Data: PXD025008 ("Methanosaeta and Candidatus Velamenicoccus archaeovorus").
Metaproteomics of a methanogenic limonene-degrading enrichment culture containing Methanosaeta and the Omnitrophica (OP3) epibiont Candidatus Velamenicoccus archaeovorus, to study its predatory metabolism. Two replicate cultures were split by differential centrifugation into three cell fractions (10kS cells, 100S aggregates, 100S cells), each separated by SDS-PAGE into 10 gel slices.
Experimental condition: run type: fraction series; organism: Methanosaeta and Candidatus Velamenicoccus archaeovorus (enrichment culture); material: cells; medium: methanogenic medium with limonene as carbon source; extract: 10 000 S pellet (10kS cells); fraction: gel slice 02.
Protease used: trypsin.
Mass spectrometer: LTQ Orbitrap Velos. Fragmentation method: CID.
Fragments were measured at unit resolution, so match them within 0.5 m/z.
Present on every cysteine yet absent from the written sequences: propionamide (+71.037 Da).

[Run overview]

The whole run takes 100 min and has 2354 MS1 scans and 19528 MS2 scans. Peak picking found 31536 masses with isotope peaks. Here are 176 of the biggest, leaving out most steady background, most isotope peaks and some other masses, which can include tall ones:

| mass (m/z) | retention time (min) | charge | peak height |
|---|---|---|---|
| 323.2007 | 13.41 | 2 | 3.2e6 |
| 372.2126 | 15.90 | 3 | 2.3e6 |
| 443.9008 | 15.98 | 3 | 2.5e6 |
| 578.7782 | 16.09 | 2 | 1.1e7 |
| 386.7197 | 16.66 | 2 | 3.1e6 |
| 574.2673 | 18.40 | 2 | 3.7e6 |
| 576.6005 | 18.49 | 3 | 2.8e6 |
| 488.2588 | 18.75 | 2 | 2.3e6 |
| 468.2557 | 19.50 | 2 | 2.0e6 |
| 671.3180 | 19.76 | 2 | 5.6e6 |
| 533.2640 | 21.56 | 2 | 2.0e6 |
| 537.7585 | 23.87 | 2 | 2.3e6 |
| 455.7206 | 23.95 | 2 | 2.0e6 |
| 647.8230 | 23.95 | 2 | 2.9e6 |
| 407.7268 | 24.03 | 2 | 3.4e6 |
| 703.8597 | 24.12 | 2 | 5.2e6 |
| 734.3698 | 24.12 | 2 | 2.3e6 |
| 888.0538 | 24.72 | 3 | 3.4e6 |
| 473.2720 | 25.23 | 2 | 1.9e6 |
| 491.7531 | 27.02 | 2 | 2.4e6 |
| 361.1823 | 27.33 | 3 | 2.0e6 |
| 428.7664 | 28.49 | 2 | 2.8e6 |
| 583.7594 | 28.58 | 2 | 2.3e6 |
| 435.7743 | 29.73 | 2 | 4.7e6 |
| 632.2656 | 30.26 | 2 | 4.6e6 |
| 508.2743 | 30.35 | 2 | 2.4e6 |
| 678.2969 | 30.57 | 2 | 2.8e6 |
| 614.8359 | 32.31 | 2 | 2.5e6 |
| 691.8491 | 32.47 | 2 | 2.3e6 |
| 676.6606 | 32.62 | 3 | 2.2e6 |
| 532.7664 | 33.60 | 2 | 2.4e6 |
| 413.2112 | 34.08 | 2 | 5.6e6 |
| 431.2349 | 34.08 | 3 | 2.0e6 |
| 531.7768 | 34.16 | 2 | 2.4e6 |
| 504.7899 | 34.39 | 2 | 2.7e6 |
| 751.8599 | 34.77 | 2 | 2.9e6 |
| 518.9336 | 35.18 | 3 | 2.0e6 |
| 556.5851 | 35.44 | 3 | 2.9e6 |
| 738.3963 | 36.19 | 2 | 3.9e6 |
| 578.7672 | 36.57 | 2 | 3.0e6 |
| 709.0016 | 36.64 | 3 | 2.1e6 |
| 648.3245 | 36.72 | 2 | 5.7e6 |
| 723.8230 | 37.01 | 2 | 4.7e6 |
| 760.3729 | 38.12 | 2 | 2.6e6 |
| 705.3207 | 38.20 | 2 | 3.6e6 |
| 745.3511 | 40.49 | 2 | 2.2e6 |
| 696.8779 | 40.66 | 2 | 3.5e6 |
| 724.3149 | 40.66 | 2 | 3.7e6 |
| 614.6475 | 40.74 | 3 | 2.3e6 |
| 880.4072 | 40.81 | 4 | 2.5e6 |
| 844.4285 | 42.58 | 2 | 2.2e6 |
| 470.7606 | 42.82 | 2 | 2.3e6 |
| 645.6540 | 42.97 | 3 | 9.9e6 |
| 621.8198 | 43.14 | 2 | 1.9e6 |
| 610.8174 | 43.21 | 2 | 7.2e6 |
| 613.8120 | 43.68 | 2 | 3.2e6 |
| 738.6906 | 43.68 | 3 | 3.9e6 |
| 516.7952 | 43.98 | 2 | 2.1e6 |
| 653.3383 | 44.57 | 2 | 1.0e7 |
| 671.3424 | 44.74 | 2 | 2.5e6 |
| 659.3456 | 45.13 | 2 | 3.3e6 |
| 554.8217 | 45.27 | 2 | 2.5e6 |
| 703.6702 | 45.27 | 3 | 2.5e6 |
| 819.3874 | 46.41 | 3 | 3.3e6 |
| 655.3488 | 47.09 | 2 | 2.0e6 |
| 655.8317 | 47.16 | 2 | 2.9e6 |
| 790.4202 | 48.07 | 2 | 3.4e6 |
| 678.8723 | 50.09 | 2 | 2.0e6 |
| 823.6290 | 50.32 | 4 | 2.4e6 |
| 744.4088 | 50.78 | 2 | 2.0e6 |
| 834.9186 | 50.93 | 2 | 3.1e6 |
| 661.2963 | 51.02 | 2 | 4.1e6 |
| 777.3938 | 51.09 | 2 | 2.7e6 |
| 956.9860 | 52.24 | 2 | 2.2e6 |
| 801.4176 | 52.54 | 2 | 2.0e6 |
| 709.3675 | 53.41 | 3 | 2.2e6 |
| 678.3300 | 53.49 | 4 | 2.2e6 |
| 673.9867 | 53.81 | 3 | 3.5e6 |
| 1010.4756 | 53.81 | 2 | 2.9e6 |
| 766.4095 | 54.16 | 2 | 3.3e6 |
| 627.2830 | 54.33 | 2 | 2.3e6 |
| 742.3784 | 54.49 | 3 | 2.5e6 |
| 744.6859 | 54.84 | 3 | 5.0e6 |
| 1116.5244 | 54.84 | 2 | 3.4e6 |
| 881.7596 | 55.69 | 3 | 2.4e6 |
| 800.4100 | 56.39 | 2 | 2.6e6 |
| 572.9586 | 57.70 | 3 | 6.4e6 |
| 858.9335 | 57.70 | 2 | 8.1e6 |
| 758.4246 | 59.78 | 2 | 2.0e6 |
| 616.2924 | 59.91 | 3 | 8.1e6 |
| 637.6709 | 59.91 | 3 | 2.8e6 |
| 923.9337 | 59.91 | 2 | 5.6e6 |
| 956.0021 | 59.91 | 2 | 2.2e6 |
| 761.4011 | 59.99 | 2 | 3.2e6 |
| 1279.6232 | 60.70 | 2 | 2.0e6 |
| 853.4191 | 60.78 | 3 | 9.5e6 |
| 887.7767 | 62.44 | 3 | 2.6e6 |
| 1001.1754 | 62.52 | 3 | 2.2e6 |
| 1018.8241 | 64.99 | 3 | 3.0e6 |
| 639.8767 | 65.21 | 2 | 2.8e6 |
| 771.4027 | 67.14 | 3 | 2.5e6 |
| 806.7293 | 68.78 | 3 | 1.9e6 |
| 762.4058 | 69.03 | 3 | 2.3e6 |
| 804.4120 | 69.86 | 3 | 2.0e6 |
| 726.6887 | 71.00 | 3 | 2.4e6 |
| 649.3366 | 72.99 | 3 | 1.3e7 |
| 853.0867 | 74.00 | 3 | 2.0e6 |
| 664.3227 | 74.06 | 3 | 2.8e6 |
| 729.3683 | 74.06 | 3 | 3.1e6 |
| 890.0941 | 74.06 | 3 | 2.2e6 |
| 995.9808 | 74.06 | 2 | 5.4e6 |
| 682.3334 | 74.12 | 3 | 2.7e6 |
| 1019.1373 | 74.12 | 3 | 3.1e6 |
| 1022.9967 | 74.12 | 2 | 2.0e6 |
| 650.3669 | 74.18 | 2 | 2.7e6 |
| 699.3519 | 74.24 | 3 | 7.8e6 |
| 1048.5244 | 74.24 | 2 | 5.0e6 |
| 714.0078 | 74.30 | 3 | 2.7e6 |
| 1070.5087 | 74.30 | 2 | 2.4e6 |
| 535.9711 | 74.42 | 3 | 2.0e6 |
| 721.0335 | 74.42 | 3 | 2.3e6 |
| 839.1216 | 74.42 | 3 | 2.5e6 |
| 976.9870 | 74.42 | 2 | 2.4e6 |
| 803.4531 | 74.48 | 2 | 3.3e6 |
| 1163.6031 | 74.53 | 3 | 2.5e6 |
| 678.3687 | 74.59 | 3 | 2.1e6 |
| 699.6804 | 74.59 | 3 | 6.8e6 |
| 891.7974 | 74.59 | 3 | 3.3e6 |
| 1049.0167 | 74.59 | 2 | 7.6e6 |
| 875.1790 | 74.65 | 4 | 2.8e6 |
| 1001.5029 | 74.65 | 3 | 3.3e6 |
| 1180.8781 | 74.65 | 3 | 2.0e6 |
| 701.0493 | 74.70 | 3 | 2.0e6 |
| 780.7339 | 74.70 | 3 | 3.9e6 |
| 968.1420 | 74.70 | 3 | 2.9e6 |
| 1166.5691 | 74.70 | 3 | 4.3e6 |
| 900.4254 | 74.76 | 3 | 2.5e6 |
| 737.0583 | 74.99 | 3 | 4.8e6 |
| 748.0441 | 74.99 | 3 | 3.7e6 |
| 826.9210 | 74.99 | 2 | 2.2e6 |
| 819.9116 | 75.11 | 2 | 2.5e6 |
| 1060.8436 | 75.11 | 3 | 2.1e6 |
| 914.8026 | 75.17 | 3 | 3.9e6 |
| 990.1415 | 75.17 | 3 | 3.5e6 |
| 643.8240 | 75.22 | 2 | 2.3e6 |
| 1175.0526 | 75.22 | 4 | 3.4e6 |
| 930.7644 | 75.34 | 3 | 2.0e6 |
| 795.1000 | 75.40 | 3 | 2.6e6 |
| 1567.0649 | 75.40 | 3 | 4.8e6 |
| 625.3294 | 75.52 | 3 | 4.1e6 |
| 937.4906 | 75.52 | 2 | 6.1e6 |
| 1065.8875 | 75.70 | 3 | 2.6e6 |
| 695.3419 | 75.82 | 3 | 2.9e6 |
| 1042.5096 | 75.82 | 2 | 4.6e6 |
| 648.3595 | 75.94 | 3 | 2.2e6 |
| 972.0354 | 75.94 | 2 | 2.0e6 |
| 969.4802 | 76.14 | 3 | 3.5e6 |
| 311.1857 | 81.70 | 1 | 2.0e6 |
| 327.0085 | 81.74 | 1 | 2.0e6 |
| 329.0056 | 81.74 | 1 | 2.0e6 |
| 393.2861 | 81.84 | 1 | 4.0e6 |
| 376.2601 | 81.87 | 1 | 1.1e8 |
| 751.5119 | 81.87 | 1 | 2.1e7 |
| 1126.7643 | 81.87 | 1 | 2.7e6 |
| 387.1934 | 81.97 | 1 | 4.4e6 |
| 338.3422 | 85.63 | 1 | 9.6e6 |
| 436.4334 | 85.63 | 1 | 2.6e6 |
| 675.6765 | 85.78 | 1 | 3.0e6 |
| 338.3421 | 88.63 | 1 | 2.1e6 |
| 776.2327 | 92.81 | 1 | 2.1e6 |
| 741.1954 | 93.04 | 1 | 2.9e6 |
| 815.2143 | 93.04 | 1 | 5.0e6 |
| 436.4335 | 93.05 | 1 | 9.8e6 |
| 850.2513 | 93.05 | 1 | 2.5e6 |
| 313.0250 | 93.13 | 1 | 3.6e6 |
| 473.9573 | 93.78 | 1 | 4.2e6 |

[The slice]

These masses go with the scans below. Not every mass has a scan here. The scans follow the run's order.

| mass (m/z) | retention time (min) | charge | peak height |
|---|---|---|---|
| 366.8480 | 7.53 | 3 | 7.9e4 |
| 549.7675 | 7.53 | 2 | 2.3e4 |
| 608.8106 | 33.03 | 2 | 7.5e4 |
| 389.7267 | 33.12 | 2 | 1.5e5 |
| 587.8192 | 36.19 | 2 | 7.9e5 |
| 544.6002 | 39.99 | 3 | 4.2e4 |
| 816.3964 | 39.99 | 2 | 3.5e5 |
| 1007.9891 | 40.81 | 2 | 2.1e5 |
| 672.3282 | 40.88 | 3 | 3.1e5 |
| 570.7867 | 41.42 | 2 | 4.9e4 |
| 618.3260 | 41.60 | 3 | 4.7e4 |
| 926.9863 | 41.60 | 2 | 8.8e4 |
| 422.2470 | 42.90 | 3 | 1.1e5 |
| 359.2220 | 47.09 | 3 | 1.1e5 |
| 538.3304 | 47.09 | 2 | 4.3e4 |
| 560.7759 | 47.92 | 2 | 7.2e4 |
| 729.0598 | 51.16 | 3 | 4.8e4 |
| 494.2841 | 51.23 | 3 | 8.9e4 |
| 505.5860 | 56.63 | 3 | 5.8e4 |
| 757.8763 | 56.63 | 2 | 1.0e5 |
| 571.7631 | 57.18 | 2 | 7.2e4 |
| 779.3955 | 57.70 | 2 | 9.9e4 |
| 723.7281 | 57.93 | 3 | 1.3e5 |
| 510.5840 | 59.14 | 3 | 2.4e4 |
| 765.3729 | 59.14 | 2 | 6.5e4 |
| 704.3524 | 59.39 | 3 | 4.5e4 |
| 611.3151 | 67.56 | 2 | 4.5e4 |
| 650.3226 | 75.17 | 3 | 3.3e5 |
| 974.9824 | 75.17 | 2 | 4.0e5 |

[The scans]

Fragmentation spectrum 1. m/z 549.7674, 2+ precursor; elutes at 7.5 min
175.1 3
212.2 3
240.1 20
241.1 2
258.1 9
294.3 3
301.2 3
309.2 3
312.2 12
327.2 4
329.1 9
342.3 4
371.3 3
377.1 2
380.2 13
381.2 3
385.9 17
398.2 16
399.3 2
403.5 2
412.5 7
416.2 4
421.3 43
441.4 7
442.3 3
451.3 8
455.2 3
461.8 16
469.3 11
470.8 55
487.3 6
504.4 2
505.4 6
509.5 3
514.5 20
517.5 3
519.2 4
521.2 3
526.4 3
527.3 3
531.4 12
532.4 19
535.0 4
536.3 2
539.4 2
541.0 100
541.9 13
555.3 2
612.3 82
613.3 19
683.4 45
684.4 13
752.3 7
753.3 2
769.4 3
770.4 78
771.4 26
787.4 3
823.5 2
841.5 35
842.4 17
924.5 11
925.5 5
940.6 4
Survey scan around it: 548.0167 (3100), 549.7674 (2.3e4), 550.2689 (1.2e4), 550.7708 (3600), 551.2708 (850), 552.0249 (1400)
Peak identities: 175.1 = y1 | 240.1 = b3-H2O | 258.1 = b3 | 301.2 = a4 | 312.2 = y2 | 329.1 = b4 | 342.3 = y6(2+) | 385.9 = y7(2+) | 398.2 = b5-H2O | 399.3 = b5-H2O 13C | 416.2 = b5 | 421.3 = y8(2+) | 441.4 = y3 | 461.8 = y9-H2O(2+) | 469.3 = b6-H2O | 470.8 = y9(2+) | 487.3 = b6 | 514.5 = y10(2+) | 541.0 = prec-H2O(2+) | 555.3 = y4 | 612.3 = y5 | 613.3 = y5 13C | 683.4 = y6 | 684.4 = y6 13C | 752.3 = y7-H2O | 769.4 = b9-H2O | 770.4 = y7 | 771.4 = y7 13C | 787.4 = b9 | 823.5 = y8-H2O | 841.5 = y8 | 842.4 = y8 13C | 924.5 = b10 | 925.5 = b10 13C | 940.6 = y9
Match: ASVASAGNEHR (prob. 0.99)

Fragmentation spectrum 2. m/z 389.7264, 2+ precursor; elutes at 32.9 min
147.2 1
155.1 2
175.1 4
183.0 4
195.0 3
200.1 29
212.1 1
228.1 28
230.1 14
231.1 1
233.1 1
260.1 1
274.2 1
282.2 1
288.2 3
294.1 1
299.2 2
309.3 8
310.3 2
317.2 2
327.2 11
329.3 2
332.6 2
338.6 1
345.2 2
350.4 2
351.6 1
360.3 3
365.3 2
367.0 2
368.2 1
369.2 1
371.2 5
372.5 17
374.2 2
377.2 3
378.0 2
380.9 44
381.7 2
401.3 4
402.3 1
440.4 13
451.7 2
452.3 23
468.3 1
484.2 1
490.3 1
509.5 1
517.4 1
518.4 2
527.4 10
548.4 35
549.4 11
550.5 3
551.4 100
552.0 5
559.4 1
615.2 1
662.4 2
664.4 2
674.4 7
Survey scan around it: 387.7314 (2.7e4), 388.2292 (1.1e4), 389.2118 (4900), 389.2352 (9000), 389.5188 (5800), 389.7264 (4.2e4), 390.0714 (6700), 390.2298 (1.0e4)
Peak identities: 200.1 = a2 | 228.1 = b2 | 299.2 = a3 | 309.3 = b3-H2O | 327.2 = b3 | 365.3 = y3 | 380.9 = prec-H2O(2+) | 452.3 = y4 | 551.4 = y5
Match: NLVSAFK (prob. 0.99)

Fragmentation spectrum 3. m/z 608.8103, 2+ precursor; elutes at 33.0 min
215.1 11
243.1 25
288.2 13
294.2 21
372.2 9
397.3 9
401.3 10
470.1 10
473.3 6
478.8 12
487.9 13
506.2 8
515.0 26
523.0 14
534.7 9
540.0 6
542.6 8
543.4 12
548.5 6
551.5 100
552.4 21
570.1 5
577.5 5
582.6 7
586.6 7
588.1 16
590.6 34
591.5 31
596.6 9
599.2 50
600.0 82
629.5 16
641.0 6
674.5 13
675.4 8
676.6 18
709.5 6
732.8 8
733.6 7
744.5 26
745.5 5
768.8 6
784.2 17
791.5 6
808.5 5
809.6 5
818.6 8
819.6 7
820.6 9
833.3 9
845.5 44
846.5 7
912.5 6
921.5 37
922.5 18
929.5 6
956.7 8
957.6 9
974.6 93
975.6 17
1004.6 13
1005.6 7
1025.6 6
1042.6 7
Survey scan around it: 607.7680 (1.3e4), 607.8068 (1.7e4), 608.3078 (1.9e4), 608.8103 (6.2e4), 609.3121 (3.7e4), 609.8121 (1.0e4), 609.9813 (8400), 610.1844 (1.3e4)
Peak identities: 215.1 = a2 | 243.1 = b2 | 288.2 = y2 | 372.2 = b3 | 401.3 = y3 | 473.3 = b4 | 487.9 = y8(2+) | 570.1 = b5-H2O | 588.1 = b5 | 600.0 = prec-H2O(2+) | 629.5 = y5 | 744.5 = y6 | 745.5 = y6 13C | 845.5 = y7 | 846.5 = y7 13C | 912.5 = b8-NH3 | 929.5 = b8 | 957.6 = y8-NH3 | 974.6 = y8 | 975.6 = y8 13C | 1025.6 = b9-NH3 | 1042.6 = b9
Match: LEETDNNLLR (prob. 0.99)

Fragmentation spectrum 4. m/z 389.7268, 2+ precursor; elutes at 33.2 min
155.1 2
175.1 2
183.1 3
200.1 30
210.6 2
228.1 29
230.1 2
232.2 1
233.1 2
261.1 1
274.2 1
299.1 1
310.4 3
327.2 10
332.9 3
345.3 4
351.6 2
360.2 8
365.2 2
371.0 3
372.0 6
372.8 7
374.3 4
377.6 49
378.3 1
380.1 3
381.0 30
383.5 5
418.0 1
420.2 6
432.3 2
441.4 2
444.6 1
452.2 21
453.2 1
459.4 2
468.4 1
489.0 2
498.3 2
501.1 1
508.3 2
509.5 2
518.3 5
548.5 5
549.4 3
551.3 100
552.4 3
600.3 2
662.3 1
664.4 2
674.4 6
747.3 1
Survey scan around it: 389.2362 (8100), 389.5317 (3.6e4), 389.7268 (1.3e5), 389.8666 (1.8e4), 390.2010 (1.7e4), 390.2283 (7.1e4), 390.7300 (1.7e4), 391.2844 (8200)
The same precursor as scan 2 and at about the same time. The peaks in common include scan 2's b2, b3, y3, y4 and y5.
Peak identities: 200.1 = a2 | 228.1 = b2 | 327.2 = b3 | 332.9 = y6(2+) | 365.2 = y3 | 381.0 = prec-H2O(2+) | 452.2 = y4 | 453.2 = y4 13C | 551.3 = y5 | 552.4 = y5 13C | 664.4 = y6
Match: NLVSAFK (prob. 0.90)

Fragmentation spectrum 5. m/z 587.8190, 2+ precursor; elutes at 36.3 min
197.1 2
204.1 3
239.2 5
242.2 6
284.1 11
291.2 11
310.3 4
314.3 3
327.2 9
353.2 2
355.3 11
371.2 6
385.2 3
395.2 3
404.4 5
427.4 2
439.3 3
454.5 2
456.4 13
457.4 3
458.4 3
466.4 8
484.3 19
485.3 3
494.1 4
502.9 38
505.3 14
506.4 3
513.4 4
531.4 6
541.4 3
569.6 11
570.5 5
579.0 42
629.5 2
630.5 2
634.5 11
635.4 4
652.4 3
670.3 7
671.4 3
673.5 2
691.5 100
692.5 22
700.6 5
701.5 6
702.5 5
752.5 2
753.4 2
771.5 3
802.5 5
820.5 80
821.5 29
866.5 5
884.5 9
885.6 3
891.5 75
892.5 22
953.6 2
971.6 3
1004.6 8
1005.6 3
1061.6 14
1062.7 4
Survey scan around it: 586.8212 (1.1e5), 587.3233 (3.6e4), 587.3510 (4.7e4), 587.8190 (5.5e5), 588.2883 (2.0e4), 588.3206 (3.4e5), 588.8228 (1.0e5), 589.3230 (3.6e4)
Peak identities: 204.1 = y2 | 284.1 = b3 | 291.2 = y3 | 327.2 = a4 | 355.3 = b4 | 404.4 = y4 | 456.4 = a5 | 466.4 = b5-H2O | 484.3 = b5 | 485.3 = b5 13C | 502.9 = y10(2+) | 505.3 = y5 | 506.4 = y5 13C | 513.4 = a6 | 531.4 = y11(2+) | 541.4 = b6 | 579.0 = prec-H2O(2+) | 634.5 = y6 | 635.4 = y6 13C | 652.4 = b7-H2O | 670.3 = b7 | 671.4 = b7 13C | 673.5 = y7-H2O | 691.5 = y7 | 692.5 = y7 13C | 771.5 = b8 | 802.5 = y8-H2O | 820.5 = y8 | 821.5 = y8 13C | 866.5 = b9-H2O | 884.5 = b9 | 885.6 = b9 13C | 891.5 = y9 | 892.5 = y9 13C | 953.6 = b10-H2O | 971.6 = b10 | 1004.6 = y10 | 1005.6 = y10 13C | 1061.6 = y11 | 1062.7 = y11 13C
Match: LGLAEGETLSGK (prob. 0.99)

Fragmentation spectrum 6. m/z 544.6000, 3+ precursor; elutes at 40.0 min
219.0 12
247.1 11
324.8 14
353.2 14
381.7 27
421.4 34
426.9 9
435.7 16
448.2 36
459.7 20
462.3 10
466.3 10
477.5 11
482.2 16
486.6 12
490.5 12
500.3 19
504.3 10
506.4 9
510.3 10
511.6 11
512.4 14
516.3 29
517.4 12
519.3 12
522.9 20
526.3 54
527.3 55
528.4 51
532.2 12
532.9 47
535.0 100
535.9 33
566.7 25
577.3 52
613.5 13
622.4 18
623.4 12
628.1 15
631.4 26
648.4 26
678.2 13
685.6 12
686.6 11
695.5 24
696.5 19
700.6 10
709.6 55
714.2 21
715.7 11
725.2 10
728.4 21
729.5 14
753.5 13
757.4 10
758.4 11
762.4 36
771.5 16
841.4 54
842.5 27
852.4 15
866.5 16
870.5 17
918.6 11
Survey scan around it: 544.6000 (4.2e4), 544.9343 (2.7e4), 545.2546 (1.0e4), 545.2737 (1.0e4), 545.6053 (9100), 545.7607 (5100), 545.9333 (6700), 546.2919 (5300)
Peak identities: 324.8 = y6(2+) | 448.2 = y4 | 459.7 = y9(2+) | 482.2 = b5-H2O | 500.3 = b5 | 516.3 = y10(2+) | 577.3 = y5 | 631.4 = y12(2+) or y6-NH3 | 648.4 = y6 | 695.5 = y14(2+) | 762.4 = y7 | 771.5 = b8 | 870.5 = b9
Match: ELGAETIGVNAEDASR (prob. 0.99)

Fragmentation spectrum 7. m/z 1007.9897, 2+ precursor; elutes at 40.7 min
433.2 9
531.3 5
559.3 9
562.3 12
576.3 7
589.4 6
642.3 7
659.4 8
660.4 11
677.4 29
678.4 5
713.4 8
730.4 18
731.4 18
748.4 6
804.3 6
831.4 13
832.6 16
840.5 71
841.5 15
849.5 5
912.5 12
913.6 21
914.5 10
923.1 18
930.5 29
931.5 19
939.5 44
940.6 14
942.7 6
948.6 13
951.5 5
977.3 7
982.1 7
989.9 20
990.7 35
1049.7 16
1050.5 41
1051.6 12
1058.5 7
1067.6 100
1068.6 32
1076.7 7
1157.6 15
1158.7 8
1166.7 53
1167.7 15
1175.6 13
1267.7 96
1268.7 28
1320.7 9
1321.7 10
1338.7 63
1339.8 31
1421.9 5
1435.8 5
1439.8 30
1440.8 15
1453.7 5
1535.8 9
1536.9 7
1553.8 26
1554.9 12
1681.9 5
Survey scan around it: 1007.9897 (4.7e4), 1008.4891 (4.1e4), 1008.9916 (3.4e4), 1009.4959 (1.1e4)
Peak identities: 433.2 = y4 | 559.3 = b6-NH3 | 562.3 = y5 | 576.3 = b6 | 659.4 = b7-H2O or y6-H2O | 660.4 = b7-NH3 or y6-NH3 | 677.4 = y6 or b7 | 730.4 = b8-H2O | 748.4 = b8 | 831.4 = b9-H2O | 832.6 = y16-H2O(2+) or b9-NH3 | 840.5 = y7 | 849.5 = b9 | 923.1 = y17(2+) | 930.5 = b10-H2O | 939.5 = y8 | 940.6 = y8 13C | 942.7 = y18-H2O(2+) | 948.6 = b10 | 951.5 = y18(2+) | 1050.5 = y9-NH3 | 1051.6 = y9-NH3 13C | 1058.5 = b11-H2O | 1067.6 = y9 | 1068.6 = y9 13C | 1076.7 = b11 | 1157.6 = b12-H2O | 1158.7 = b12-H2O 13C | 1166.7 = y10 | 1167.7 = y10 13C | 1175.6 = b12 | 1267.7 = y11 | 1268.7 = y11 13C | 1320.7 = b13-H2O or y12-H2O | 1321.7 = b13-NH3 | 1338.7 = y12 | 1339.8 = y12 13C | 1421.9 = y13-H2O | 1435.8 = b14-H2O | 1439.8 = y13 | 1440.8 = y13 13C | 1453.7 = b14 | 1535.8 = y14-H2O | 1553.8 = y14 | 1554.9 = y14 13C | 1681.9 = y16
Match: LGYGANTATVQVYDETGQK (prob. 0.99)

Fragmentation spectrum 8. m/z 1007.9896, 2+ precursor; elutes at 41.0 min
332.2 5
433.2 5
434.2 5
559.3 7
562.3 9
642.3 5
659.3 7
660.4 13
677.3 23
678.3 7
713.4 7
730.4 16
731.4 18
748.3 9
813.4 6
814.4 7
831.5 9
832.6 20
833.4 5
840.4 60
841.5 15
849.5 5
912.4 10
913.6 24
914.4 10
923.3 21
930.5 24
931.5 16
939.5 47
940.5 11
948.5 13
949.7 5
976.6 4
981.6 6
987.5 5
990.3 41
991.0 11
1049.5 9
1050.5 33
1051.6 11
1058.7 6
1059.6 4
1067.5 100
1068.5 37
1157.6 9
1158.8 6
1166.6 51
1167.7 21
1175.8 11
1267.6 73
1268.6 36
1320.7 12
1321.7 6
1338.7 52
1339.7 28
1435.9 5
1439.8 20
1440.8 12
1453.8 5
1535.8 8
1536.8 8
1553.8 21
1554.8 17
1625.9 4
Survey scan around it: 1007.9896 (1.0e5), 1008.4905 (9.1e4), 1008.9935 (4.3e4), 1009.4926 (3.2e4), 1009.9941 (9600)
Same precursor as scan 7 and at about the same time. Recurring here: scan 7's y8, y9, y10, y11, y12, y13, y14 and y17(2+).
Peak identities: 332.2 = y3 | 433.2 = y4 | 434.2 = a5 | 559.3 = b6-NH3 | 562.3 = y5 | 660.4 = b7-NH3 or y6-NH3 | 677.3 = y6 or b7 | 730.4 = b8-H2O | 731.4 = b8-NH3 | 748.3 = b8 | 813.4 = y15(2+) | 831.5 = b9-H2O | 840.4 = y7 | 841.5 = y7 13C | 849.5 = b9 | 923.3 = y17(2+) | 930.5 = b10-H2O | 939.5 = y8 | 940.5 = y8 13C | 948.5 = b10 | 949.7 = b10 13C | 1049.5 = y9-H2O | 1050.5 = y9-NH3 | 1051.6 = y9-NH3 13C | 1058.7 = b11-H2O | 1067.5 = y9 | 1068.5 = y9 13C | 1157.6 = b12-H2O | 1158.8 = b12-H2O 13C | 1166.6 = y10 | 1167.7 = y10 13C | 1175.8 = b12 | 1267.6 = y11 | 1268.6 = y11 13C | 1320.7 = b13-H2O | 1338.7 = y12 | 1339.7 = y12 13C | 1439.8 = y13 | 1440.8 = y13 13C | 1453.8 = b14 | 1535.8 = y14-H2O | 1553.8 = y14 | 1554.8 = y14 13C
Match: LGYGANTATVQVYDETGQK (prob. 0.99)

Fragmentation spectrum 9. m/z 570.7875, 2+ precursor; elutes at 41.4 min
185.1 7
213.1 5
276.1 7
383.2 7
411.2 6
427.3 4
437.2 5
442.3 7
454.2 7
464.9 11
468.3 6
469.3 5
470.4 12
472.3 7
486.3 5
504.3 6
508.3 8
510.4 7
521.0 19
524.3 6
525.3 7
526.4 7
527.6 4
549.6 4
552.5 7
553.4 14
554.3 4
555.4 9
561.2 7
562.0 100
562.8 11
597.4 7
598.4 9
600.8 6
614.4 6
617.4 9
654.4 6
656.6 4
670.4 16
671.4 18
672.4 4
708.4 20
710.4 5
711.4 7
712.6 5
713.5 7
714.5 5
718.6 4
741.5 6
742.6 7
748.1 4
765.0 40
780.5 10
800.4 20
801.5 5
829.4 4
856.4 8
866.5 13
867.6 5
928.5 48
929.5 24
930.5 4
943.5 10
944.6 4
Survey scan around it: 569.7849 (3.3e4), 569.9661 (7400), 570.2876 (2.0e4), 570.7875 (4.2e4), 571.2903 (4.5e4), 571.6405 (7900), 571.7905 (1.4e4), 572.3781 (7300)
Peak identities: 437.2 = y3 | 464.9 = y8(2+) | 470.4 = b5 | 508.3 = y4 | 562.0 = prec-H2O(2+) | 654.4 = y5-NH3 | 671.4 = y5 | 672.4 = y5 13C | 800.4 = y6 | 801.5 = y6 13C | 928.5 = y8 | 929.5 = y8 13C
Match: LVGAEYAFDR (prob. 0.98)

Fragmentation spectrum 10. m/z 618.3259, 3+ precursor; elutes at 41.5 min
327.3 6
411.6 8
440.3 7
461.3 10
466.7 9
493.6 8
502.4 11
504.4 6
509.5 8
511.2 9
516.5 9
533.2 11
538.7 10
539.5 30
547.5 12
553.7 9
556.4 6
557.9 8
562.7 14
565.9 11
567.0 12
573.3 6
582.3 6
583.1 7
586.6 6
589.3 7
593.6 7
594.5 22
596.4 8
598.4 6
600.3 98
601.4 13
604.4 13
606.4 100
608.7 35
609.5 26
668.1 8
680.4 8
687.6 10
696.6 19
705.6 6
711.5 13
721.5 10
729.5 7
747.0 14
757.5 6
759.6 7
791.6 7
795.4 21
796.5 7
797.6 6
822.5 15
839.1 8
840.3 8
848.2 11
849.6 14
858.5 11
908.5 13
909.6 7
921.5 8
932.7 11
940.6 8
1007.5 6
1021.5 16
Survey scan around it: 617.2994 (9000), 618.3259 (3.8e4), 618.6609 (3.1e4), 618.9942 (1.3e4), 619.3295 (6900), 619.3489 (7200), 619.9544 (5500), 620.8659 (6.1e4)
Peak identities: 511.2 = y8(2+) | 516.5 = b10(2+) | 547.5 = y4 | 567.0 = b11(2+) | 721.5 = y5 | 822.5 = y6 | 840.3 = b15(2+) | 921.5 = y7 | 932.7 = b9
Match: ITHLPTGLVVTCQDER (prob. 0.85); something else (prob. 0.15)

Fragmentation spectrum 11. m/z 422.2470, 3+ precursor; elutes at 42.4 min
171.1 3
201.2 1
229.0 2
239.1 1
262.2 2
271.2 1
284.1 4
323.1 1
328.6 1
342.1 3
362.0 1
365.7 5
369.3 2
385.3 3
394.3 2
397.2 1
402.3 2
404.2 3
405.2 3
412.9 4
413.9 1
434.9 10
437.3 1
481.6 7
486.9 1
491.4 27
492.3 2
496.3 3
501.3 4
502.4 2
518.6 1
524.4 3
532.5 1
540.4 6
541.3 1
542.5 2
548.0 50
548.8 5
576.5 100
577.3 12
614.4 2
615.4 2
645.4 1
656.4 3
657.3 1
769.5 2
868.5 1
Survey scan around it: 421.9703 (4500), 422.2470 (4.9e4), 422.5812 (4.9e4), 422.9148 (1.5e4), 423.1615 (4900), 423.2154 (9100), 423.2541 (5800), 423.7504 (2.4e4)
Peak identities: 171.1 = b2 | 385.3 = y6(2+) | 434.9 = y7(2+) | 491.4 = y8(2+) or b9(2+) | 496.3 = b5 | 548.0 = y9(2+) | 576.5 = y10(2+) | 656.4 = y5 | 657.3 = y5 13C | 769.5 = y6 | 868.5 = y7
Match: LGLIVIDEQHK (prob. 0.99)

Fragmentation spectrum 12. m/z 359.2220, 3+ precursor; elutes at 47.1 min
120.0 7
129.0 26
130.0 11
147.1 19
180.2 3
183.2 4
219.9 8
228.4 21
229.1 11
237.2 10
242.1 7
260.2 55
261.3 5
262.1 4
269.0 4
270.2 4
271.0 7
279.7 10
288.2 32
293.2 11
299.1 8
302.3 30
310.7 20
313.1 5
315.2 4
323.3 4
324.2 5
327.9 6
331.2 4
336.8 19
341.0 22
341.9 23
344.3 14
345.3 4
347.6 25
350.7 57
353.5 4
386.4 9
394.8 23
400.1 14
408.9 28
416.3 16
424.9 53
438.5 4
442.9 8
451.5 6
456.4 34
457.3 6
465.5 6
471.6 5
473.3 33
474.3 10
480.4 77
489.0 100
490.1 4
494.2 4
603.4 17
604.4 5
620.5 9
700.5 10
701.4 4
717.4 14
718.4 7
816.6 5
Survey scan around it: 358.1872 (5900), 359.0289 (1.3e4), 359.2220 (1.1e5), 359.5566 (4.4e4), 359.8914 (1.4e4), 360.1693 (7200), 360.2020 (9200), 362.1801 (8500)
Peak identities: 120.0 = immonium F | 147.1 = y1 | 180.2 = y3(2+) | 237.2 = y4(2+) | 260.2 = y2 | 293.2 = b5-H2O(2+) | 302.3 = b5(2+) | 310.7 = y5(2+) | 323.3 = b3-H2O | 408.9 = b7(2+) | 424.9 = y7(2+) | 456.4 = b4 | 457.3 = b4 13C | 465.5 = b8(2+) | 473.3 = y4 | 474.3 = y4 13C | 489.0 = y8(2+) | 603.4 = b5 | 604.4 = b5 13C | 620.5 = y5 | 717.4 = b6 | 816.6 = b7
Match: VKLDFNVLK (prob. 0.99)

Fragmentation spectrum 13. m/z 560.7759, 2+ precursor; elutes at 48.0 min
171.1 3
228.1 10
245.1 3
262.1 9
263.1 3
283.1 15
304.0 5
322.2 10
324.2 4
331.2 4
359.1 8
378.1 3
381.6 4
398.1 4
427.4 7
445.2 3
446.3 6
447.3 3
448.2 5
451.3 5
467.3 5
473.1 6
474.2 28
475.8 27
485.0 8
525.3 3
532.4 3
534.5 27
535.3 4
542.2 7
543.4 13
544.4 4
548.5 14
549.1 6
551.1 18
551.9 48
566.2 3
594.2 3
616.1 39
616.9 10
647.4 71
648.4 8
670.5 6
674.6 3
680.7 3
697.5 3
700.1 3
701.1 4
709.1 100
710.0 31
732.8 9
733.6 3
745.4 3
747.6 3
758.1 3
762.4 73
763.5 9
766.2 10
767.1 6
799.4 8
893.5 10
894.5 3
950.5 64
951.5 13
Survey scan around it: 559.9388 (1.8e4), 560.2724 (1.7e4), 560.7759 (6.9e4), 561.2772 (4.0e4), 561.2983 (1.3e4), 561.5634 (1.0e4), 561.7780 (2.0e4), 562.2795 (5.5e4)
Peak identities: 171.1 = b2 | 228.1 = b3 | 322.2 = y2 | 324.2 = y5(2+) | 331.2 = a4 | 359.1 = b4 | 451.3 = y3 | 474.2 = b5 | 475.8 = y8(2+) | 551.9 = prec-H2O(2+) | 647.4 = y5 | 648.4 = y5 13C | 670.5 = b7 | 745.4 = y6-NH3 | 762.4 = y6 | 763.5 = y6 13C | 799.4 = b8 | 893.5 = y7 | 894.5 = y7 13C | 950.5 = y8 | 951.5 = y8 13C
Match: GIGMDPVEFR (prob. 0.99)

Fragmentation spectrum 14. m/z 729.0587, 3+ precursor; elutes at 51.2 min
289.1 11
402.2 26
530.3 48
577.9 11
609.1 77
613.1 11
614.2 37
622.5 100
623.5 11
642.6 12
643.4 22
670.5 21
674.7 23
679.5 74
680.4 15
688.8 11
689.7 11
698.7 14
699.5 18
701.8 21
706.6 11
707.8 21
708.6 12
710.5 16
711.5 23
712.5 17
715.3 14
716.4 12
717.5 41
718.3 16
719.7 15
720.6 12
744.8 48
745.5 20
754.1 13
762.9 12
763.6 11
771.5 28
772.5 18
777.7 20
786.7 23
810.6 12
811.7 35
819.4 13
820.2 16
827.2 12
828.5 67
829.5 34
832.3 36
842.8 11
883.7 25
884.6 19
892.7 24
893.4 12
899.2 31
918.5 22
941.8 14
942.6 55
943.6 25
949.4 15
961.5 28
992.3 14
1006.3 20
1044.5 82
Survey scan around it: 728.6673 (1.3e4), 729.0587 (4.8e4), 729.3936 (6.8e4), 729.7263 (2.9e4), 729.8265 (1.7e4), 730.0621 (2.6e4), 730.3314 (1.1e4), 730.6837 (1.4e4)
Peak identities: 289.1 = y2 | 402.2 = y3 | 530.3 = y4 | 577.9 = b11(2+) | 622.5 = y10(2+) | 643.4 = y5 | 679.5 = y11(2+) | 707.8 = b13(2+) | 771.5 = y6 | 772.5 = y6 13C | 786.7 = y13(2+) | 828.5 = b8 or b15(2+) | 892.7 = b16(2+) | 918.5 = y7 | 942.6 = b9 | 943.6 = b9 13C | 1006.3 = b18(2+)
Match: AKAETITINPDLM[Oxidation]QLQLNR (prob. 0.99)

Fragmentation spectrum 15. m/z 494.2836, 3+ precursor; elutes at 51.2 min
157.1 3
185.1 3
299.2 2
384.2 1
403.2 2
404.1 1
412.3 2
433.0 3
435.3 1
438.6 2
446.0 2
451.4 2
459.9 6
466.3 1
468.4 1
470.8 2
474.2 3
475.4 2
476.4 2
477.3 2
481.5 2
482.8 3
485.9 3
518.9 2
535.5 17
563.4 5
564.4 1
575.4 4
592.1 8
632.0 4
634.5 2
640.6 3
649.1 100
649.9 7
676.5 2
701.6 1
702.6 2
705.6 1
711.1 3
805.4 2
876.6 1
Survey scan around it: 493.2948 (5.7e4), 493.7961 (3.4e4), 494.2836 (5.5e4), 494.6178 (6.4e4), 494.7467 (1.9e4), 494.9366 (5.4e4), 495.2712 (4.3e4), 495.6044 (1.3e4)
Peak identities: 185.1 = b2 | 433.0 = y12(3+) | 459.9 = b9(2+) | 470.8 = y13(3+) | 535.5 = y10(2+) | 563.4 = y5 | 564.4 = y5 13C | 592.1 = y11(2+) | 649.1 = y12(2+)
Match: AINIGHAQLAGFLR (prob. 0.99)

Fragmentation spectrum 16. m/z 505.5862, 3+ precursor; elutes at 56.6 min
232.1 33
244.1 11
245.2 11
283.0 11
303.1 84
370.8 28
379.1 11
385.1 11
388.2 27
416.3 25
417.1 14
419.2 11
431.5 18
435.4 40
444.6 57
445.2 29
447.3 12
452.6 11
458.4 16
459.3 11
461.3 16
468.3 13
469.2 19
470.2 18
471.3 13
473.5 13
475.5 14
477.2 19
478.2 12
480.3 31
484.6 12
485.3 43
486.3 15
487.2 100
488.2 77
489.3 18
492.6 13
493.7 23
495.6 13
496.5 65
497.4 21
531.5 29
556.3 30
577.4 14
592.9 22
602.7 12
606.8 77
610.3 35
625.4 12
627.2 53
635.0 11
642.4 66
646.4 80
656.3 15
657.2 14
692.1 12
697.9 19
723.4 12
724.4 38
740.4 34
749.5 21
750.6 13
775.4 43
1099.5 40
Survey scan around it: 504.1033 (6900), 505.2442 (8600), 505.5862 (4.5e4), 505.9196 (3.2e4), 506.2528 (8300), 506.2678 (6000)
Peak identities: 232.1 = y2 | 303.1 = y3 | 370.8 = b8(2+) | 388.2 = y7(2+) | 416.3 = y4 | 435.4 = b9(2+) | 444.6 = y8(2+) | 480.3 = y9(2+) | 485.3 = b5 | 486.3 = b5 13C | 556.3 = b6 | 606.8 = b12(2+) | 627.2 = b7 | 642.4 = b13(2+) | 646.4 = y6 | 740.4 = b8 | 775.4 = y7 | 1099.5 = b11
Match: AADNIAALEDDIAGR (prob. 0.99)

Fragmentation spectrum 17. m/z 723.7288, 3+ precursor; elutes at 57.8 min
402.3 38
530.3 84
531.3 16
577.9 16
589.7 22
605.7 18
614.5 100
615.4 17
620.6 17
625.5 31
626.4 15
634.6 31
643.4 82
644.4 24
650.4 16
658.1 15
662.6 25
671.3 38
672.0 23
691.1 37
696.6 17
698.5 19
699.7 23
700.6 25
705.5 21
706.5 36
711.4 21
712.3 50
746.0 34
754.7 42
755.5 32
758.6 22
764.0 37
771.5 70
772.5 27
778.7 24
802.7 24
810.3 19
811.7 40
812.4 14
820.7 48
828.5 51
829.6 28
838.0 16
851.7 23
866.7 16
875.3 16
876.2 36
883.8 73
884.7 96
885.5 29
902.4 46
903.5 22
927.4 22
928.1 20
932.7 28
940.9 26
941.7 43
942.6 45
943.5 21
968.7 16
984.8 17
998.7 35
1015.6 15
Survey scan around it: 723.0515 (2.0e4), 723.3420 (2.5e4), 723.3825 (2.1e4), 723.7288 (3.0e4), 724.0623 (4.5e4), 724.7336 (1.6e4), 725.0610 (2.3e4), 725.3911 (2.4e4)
Relative to scan 14, the neutral mass is about 15.99 Da lighter. Recurring here: scan 14's b9, b11(2+), y3, y4, y5 and y6. Moved by the same mass, divided by the ion's charge: scan 14's b16(2+) to 884.7, y7 to 902.4, y11(2+) to 671.3, y13(2+) to 778.7.
Peak identities: 402.3 = y3 | 530.3 = y4 | 531.3 = y4 13C | 577.9 = b11(2+) | 614.5 = y10(2+) or b6 | 625.5 = y5-H2O or b12-H2O(2+) | 634.6 = b12(2+) | 643.4 = y5 | 644.4 = y5 13C | 671.3 = y11(2+) | 764.0 = b14(2+) | 771.5 = y6 | 772.5 = y6 13C | 778.7 = y13(2+) | 820.7 = b15(2+) | 828.5 = b8 | 829.6 = b8 13C | 884.7 = b16(2+) | 902.4 = y7 | 903.5 = y7 13C | 942.6 = b9 | 943.5 = b9 13C | 1015.6 = y8
Match: AKAETITINPDLMQLQLNR (prob. 0.99)

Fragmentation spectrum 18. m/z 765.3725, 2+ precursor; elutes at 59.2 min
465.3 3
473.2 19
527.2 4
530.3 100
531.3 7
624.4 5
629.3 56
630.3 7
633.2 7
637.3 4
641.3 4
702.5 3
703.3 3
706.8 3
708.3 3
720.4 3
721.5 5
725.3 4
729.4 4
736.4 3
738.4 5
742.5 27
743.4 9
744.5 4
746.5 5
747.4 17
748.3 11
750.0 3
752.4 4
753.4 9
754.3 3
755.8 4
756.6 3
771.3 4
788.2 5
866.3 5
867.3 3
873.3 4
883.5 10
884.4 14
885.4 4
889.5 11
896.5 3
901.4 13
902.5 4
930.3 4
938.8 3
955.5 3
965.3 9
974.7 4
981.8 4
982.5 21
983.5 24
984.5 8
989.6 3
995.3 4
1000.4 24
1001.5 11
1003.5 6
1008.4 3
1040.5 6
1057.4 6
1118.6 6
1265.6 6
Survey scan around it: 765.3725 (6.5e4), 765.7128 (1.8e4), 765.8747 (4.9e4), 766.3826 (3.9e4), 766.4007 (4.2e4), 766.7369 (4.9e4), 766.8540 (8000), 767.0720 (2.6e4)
Peak identities: 473.2 = y4 | 527.2 = b4 | 530.3 = y5 | 531.3 = y5 13C | 629.3 = y6 | 630.3 = y6 13C | 641.3 = b5 | 742.5 = y7 | 743.4 = y7 13C | 771.3 = b6-NH3 | 883.5 = b7-H2O | 884.4 = b7-NH3 | 885.4 = b7-NH3 13C | 889.5 = y8 | 901.4 = b7 | 902.5 = b7 13C | 982.5 = b8-H2O | 983.5 = b8-NH3 | 984.5 = b8-NH3 13C | 1000.4 = b8 | 1001.5 = b8 13C | 1003.5 = y9 | 1040.5 = b9-NH3 | 1057.4 = b9 | 1118.6 = y10 | 1265.6 = y11
Match: YTFDNFIVGPSNR (prob. 0.99)

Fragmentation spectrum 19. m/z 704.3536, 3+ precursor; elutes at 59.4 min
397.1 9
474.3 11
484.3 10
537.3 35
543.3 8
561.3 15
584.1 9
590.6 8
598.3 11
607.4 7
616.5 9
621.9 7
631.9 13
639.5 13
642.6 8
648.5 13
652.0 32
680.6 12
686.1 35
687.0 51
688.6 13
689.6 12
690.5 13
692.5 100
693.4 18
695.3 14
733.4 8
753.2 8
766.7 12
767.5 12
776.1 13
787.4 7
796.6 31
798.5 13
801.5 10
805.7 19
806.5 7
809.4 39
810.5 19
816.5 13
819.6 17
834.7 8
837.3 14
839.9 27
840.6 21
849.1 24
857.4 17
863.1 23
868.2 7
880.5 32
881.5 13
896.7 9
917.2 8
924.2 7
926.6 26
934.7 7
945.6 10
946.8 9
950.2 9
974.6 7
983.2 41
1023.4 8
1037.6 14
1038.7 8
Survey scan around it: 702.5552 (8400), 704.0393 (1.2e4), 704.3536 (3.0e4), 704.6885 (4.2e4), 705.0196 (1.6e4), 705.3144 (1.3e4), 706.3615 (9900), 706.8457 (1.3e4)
Peak identities: 397.1 = b4-H2O | 474.3 = y4 | 484.3 = b5-H2O | 543.3 = y5-H2O or b11-H2O(2+) | 561.3 = y5 | 584.1 = y11(2+) | 607.4 = b12-H2O(2+) | 616.5 = b12(2+) | 648.5 = y12(2+) | 652.0 = b13(2+) | 776.1 = b15(2+) | 798.5 = b8-H2O | 805.7 = y15(2+) | 809.4 = y7 | 810.5 = y7 13C | 816.5 = b8 | 819.6 = b16(2+) | 849.1 = y16(2+) | 880.5 = y8 | 881.5 = y8 13C | 926.6 = b18(2+) | 945.6 = b9 | 983.2 = b19(2+)
Match: EATLSSQVEGTQATFSDVLK (prob. 0.90)

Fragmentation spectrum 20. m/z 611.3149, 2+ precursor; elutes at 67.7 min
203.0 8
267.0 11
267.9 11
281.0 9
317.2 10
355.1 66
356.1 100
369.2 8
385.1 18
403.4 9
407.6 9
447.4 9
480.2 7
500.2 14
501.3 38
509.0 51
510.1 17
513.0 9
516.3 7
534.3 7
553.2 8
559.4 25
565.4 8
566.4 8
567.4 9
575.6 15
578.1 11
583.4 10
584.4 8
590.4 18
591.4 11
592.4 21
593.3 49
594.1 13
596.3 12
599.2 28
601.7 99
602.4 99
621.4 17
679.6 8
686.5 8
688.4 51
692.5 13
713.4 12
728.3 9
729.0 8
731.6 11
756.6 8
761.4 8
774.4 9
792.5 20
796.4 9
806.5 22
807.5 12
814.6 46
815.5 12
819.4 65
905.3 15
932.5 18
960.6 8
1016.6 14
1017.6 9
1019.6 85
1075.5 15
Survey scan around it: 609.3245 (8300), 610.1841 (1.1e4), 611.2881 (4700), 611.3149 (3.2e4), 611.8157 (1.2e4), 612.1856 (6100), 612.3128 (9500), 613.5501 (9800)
Peak identities: 203.0 = b2 | 317.2 = y3 | 385.1 = b4-H2O | 516.3 = b5-H2O | 534.3 = b5 | 559.4 = y5 | 602.4 = prec-H2O(2+) | 688.4 = y6 | 819.4 = y7 | 905.3 = b8 | 932.5 = y8 | 1019.6 = y9 | 1075.5 = b10
Match: AMSLMEELGLK (prob. 0.99)

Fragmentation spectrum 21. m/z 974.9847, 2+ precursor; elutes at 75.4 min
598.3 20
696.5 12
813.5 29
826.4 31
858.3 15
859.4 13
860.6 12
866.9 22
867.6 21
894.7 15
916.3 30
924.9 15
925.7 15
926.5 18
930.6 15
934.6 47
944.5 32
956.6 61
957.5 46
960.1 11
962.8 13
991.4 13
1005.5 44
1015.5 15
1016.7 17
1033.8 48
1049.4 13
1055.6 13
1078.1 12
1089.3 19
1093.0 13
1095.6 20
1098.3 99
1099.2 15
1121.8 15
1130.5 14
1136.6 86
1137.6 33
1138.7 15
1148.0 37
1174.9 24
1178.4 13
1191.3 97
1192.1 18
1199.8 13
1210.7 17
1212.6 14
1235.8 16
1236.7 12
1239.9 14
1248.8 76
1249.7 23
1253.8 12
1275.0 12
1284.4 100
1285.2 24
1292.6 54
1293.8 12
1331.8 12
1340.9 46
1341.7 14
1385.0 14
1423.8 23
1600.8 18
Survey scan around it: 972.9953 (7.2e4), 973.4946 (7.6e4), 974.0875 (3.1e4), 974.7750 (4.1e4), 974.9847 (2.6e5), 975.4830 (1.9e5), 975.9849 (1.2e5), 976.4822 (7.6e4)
Peak identities: 696.5 = b7-H2O | 813.5 = b8 | 926.5 = b9-H2O | 934.6 = y8 | 944.5 = b9 | 1005.5 = y9 | 1015.5 = b10 | 1130.5 = b11 | 1136.6 = y10 | 1137.6 = y10 13C | 1292.6 = y12 | 1293.8 = y12 13C | 1423.8 = y13 | 1600.8 = b15
Match: EVALLMGVMADELDLDSK (prob. 0.99)

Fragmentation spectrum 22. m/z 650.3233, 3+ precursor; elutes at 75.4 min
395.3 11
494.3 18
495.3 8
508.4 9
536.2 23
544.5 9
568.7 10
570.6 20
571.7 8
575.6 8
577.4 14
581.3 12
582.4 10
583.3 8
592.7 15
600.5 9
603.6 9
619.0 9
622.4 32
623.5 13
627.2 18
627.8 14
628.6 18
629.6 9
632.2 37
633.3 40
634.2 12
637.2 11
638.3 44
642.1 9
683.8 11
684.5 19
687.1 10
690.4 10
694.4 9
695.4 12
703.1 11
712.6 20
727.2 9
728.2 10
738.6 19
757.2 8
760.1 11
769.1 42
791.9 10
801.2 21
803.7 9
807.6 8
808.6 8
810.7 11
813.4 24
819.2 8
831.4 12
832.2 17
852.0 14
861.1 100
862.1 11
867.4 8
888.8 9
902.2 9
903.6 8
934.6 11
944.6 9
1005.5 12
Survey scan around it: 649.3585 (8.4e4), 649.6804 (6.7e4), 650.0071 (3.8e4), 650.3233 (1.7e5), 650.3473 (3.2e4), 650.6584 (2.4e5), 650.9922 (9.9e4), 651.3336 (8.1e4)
Same neutral mass as scan 21, in a different charge state and at about the same time. Shared peaks include that scan's b8, b9, y8 and y9.
Peak identities: 508.4 = b10(2+) or b5-H2O | 568.7 = y10(2+) | 577.4 = y5 | 687.1 = b13(2+) | 690.4 = y6 | 712.6 = y13(2+) | 769.1 = y14(2+) | 801.2 = b15(2+) | 813.4 = b8 | 861.1 = y16(2+) | 934.6 = y8 | 944.6 = b9 | 1005.5 = y9
Match: EVALLMGVMADELDLDSK (prob. 0.99)

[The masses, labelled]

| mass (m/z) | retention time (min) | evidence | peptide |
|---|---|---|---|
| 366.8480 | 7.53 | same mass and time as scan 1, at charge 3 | ASVASAGNEHR |
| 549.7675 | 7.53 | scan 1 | ASVASAGNEHR |
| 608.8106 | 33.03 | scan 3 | LEETDNNLLR |
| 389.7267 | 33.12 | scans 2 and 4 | NLVSAFK |
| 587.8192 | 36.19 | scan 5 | LGLAEGETLSGK |
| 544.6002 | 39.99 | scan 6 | ELGAETIGVNAEDASR |
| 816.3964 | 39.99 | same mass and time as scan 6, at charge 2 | ELGAETIGVNAEDASR |
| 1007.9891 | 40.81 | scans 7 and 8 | LGYGANTATVQVYDETGQK |
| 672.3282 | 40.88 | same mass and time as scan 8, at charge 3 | LGYGANTATVQVYDETGQK |
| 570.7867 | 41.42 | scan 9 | LVGAEYAFDR |
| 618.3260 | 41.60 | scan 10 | ITHLPTGLVVTCQDER |
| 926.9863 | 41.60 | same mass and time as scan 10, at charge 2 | ITHLPTGLVVTCQDER |
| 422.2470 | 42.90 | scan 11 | LGLIVIDEQHK |
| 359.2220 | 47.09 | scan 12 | VKLDFNVLK |
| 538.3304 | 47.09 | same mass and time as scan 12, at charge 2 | VKLDFNVLK |
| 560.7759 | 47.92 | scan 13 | GIGMDPVEFR |
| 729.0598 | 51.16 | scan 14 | AKAETITINPDLM[Oxidation]QLQLNR |
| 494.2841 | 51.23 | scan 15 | AINIGHAQLAGFLR |
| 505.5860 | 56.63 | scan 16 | AADNIAALEDDIAGR |
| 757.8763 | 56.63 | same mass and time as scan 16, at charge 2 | AADNIAALEDDIAGR |
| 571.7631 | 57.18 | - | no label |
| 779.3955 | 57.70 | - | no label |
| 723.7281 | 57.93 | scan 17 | AKAETITINPDLMQLQLNR |
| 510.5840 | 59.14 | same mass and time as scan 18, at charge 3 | YTFDNFIVGPSNR |
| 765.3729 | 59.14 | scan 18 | YTFDNFIVGPSNR |
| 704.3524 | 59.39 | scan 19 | EATLSSQVEGTQATFSDVLK |
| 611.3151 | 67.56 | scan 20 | AMSLMEELGLK |
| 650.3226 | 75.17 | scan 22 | EVALLMGVMADELDLDSK |
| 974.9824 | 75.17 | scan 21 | EVALLMGVMADELDLDSK |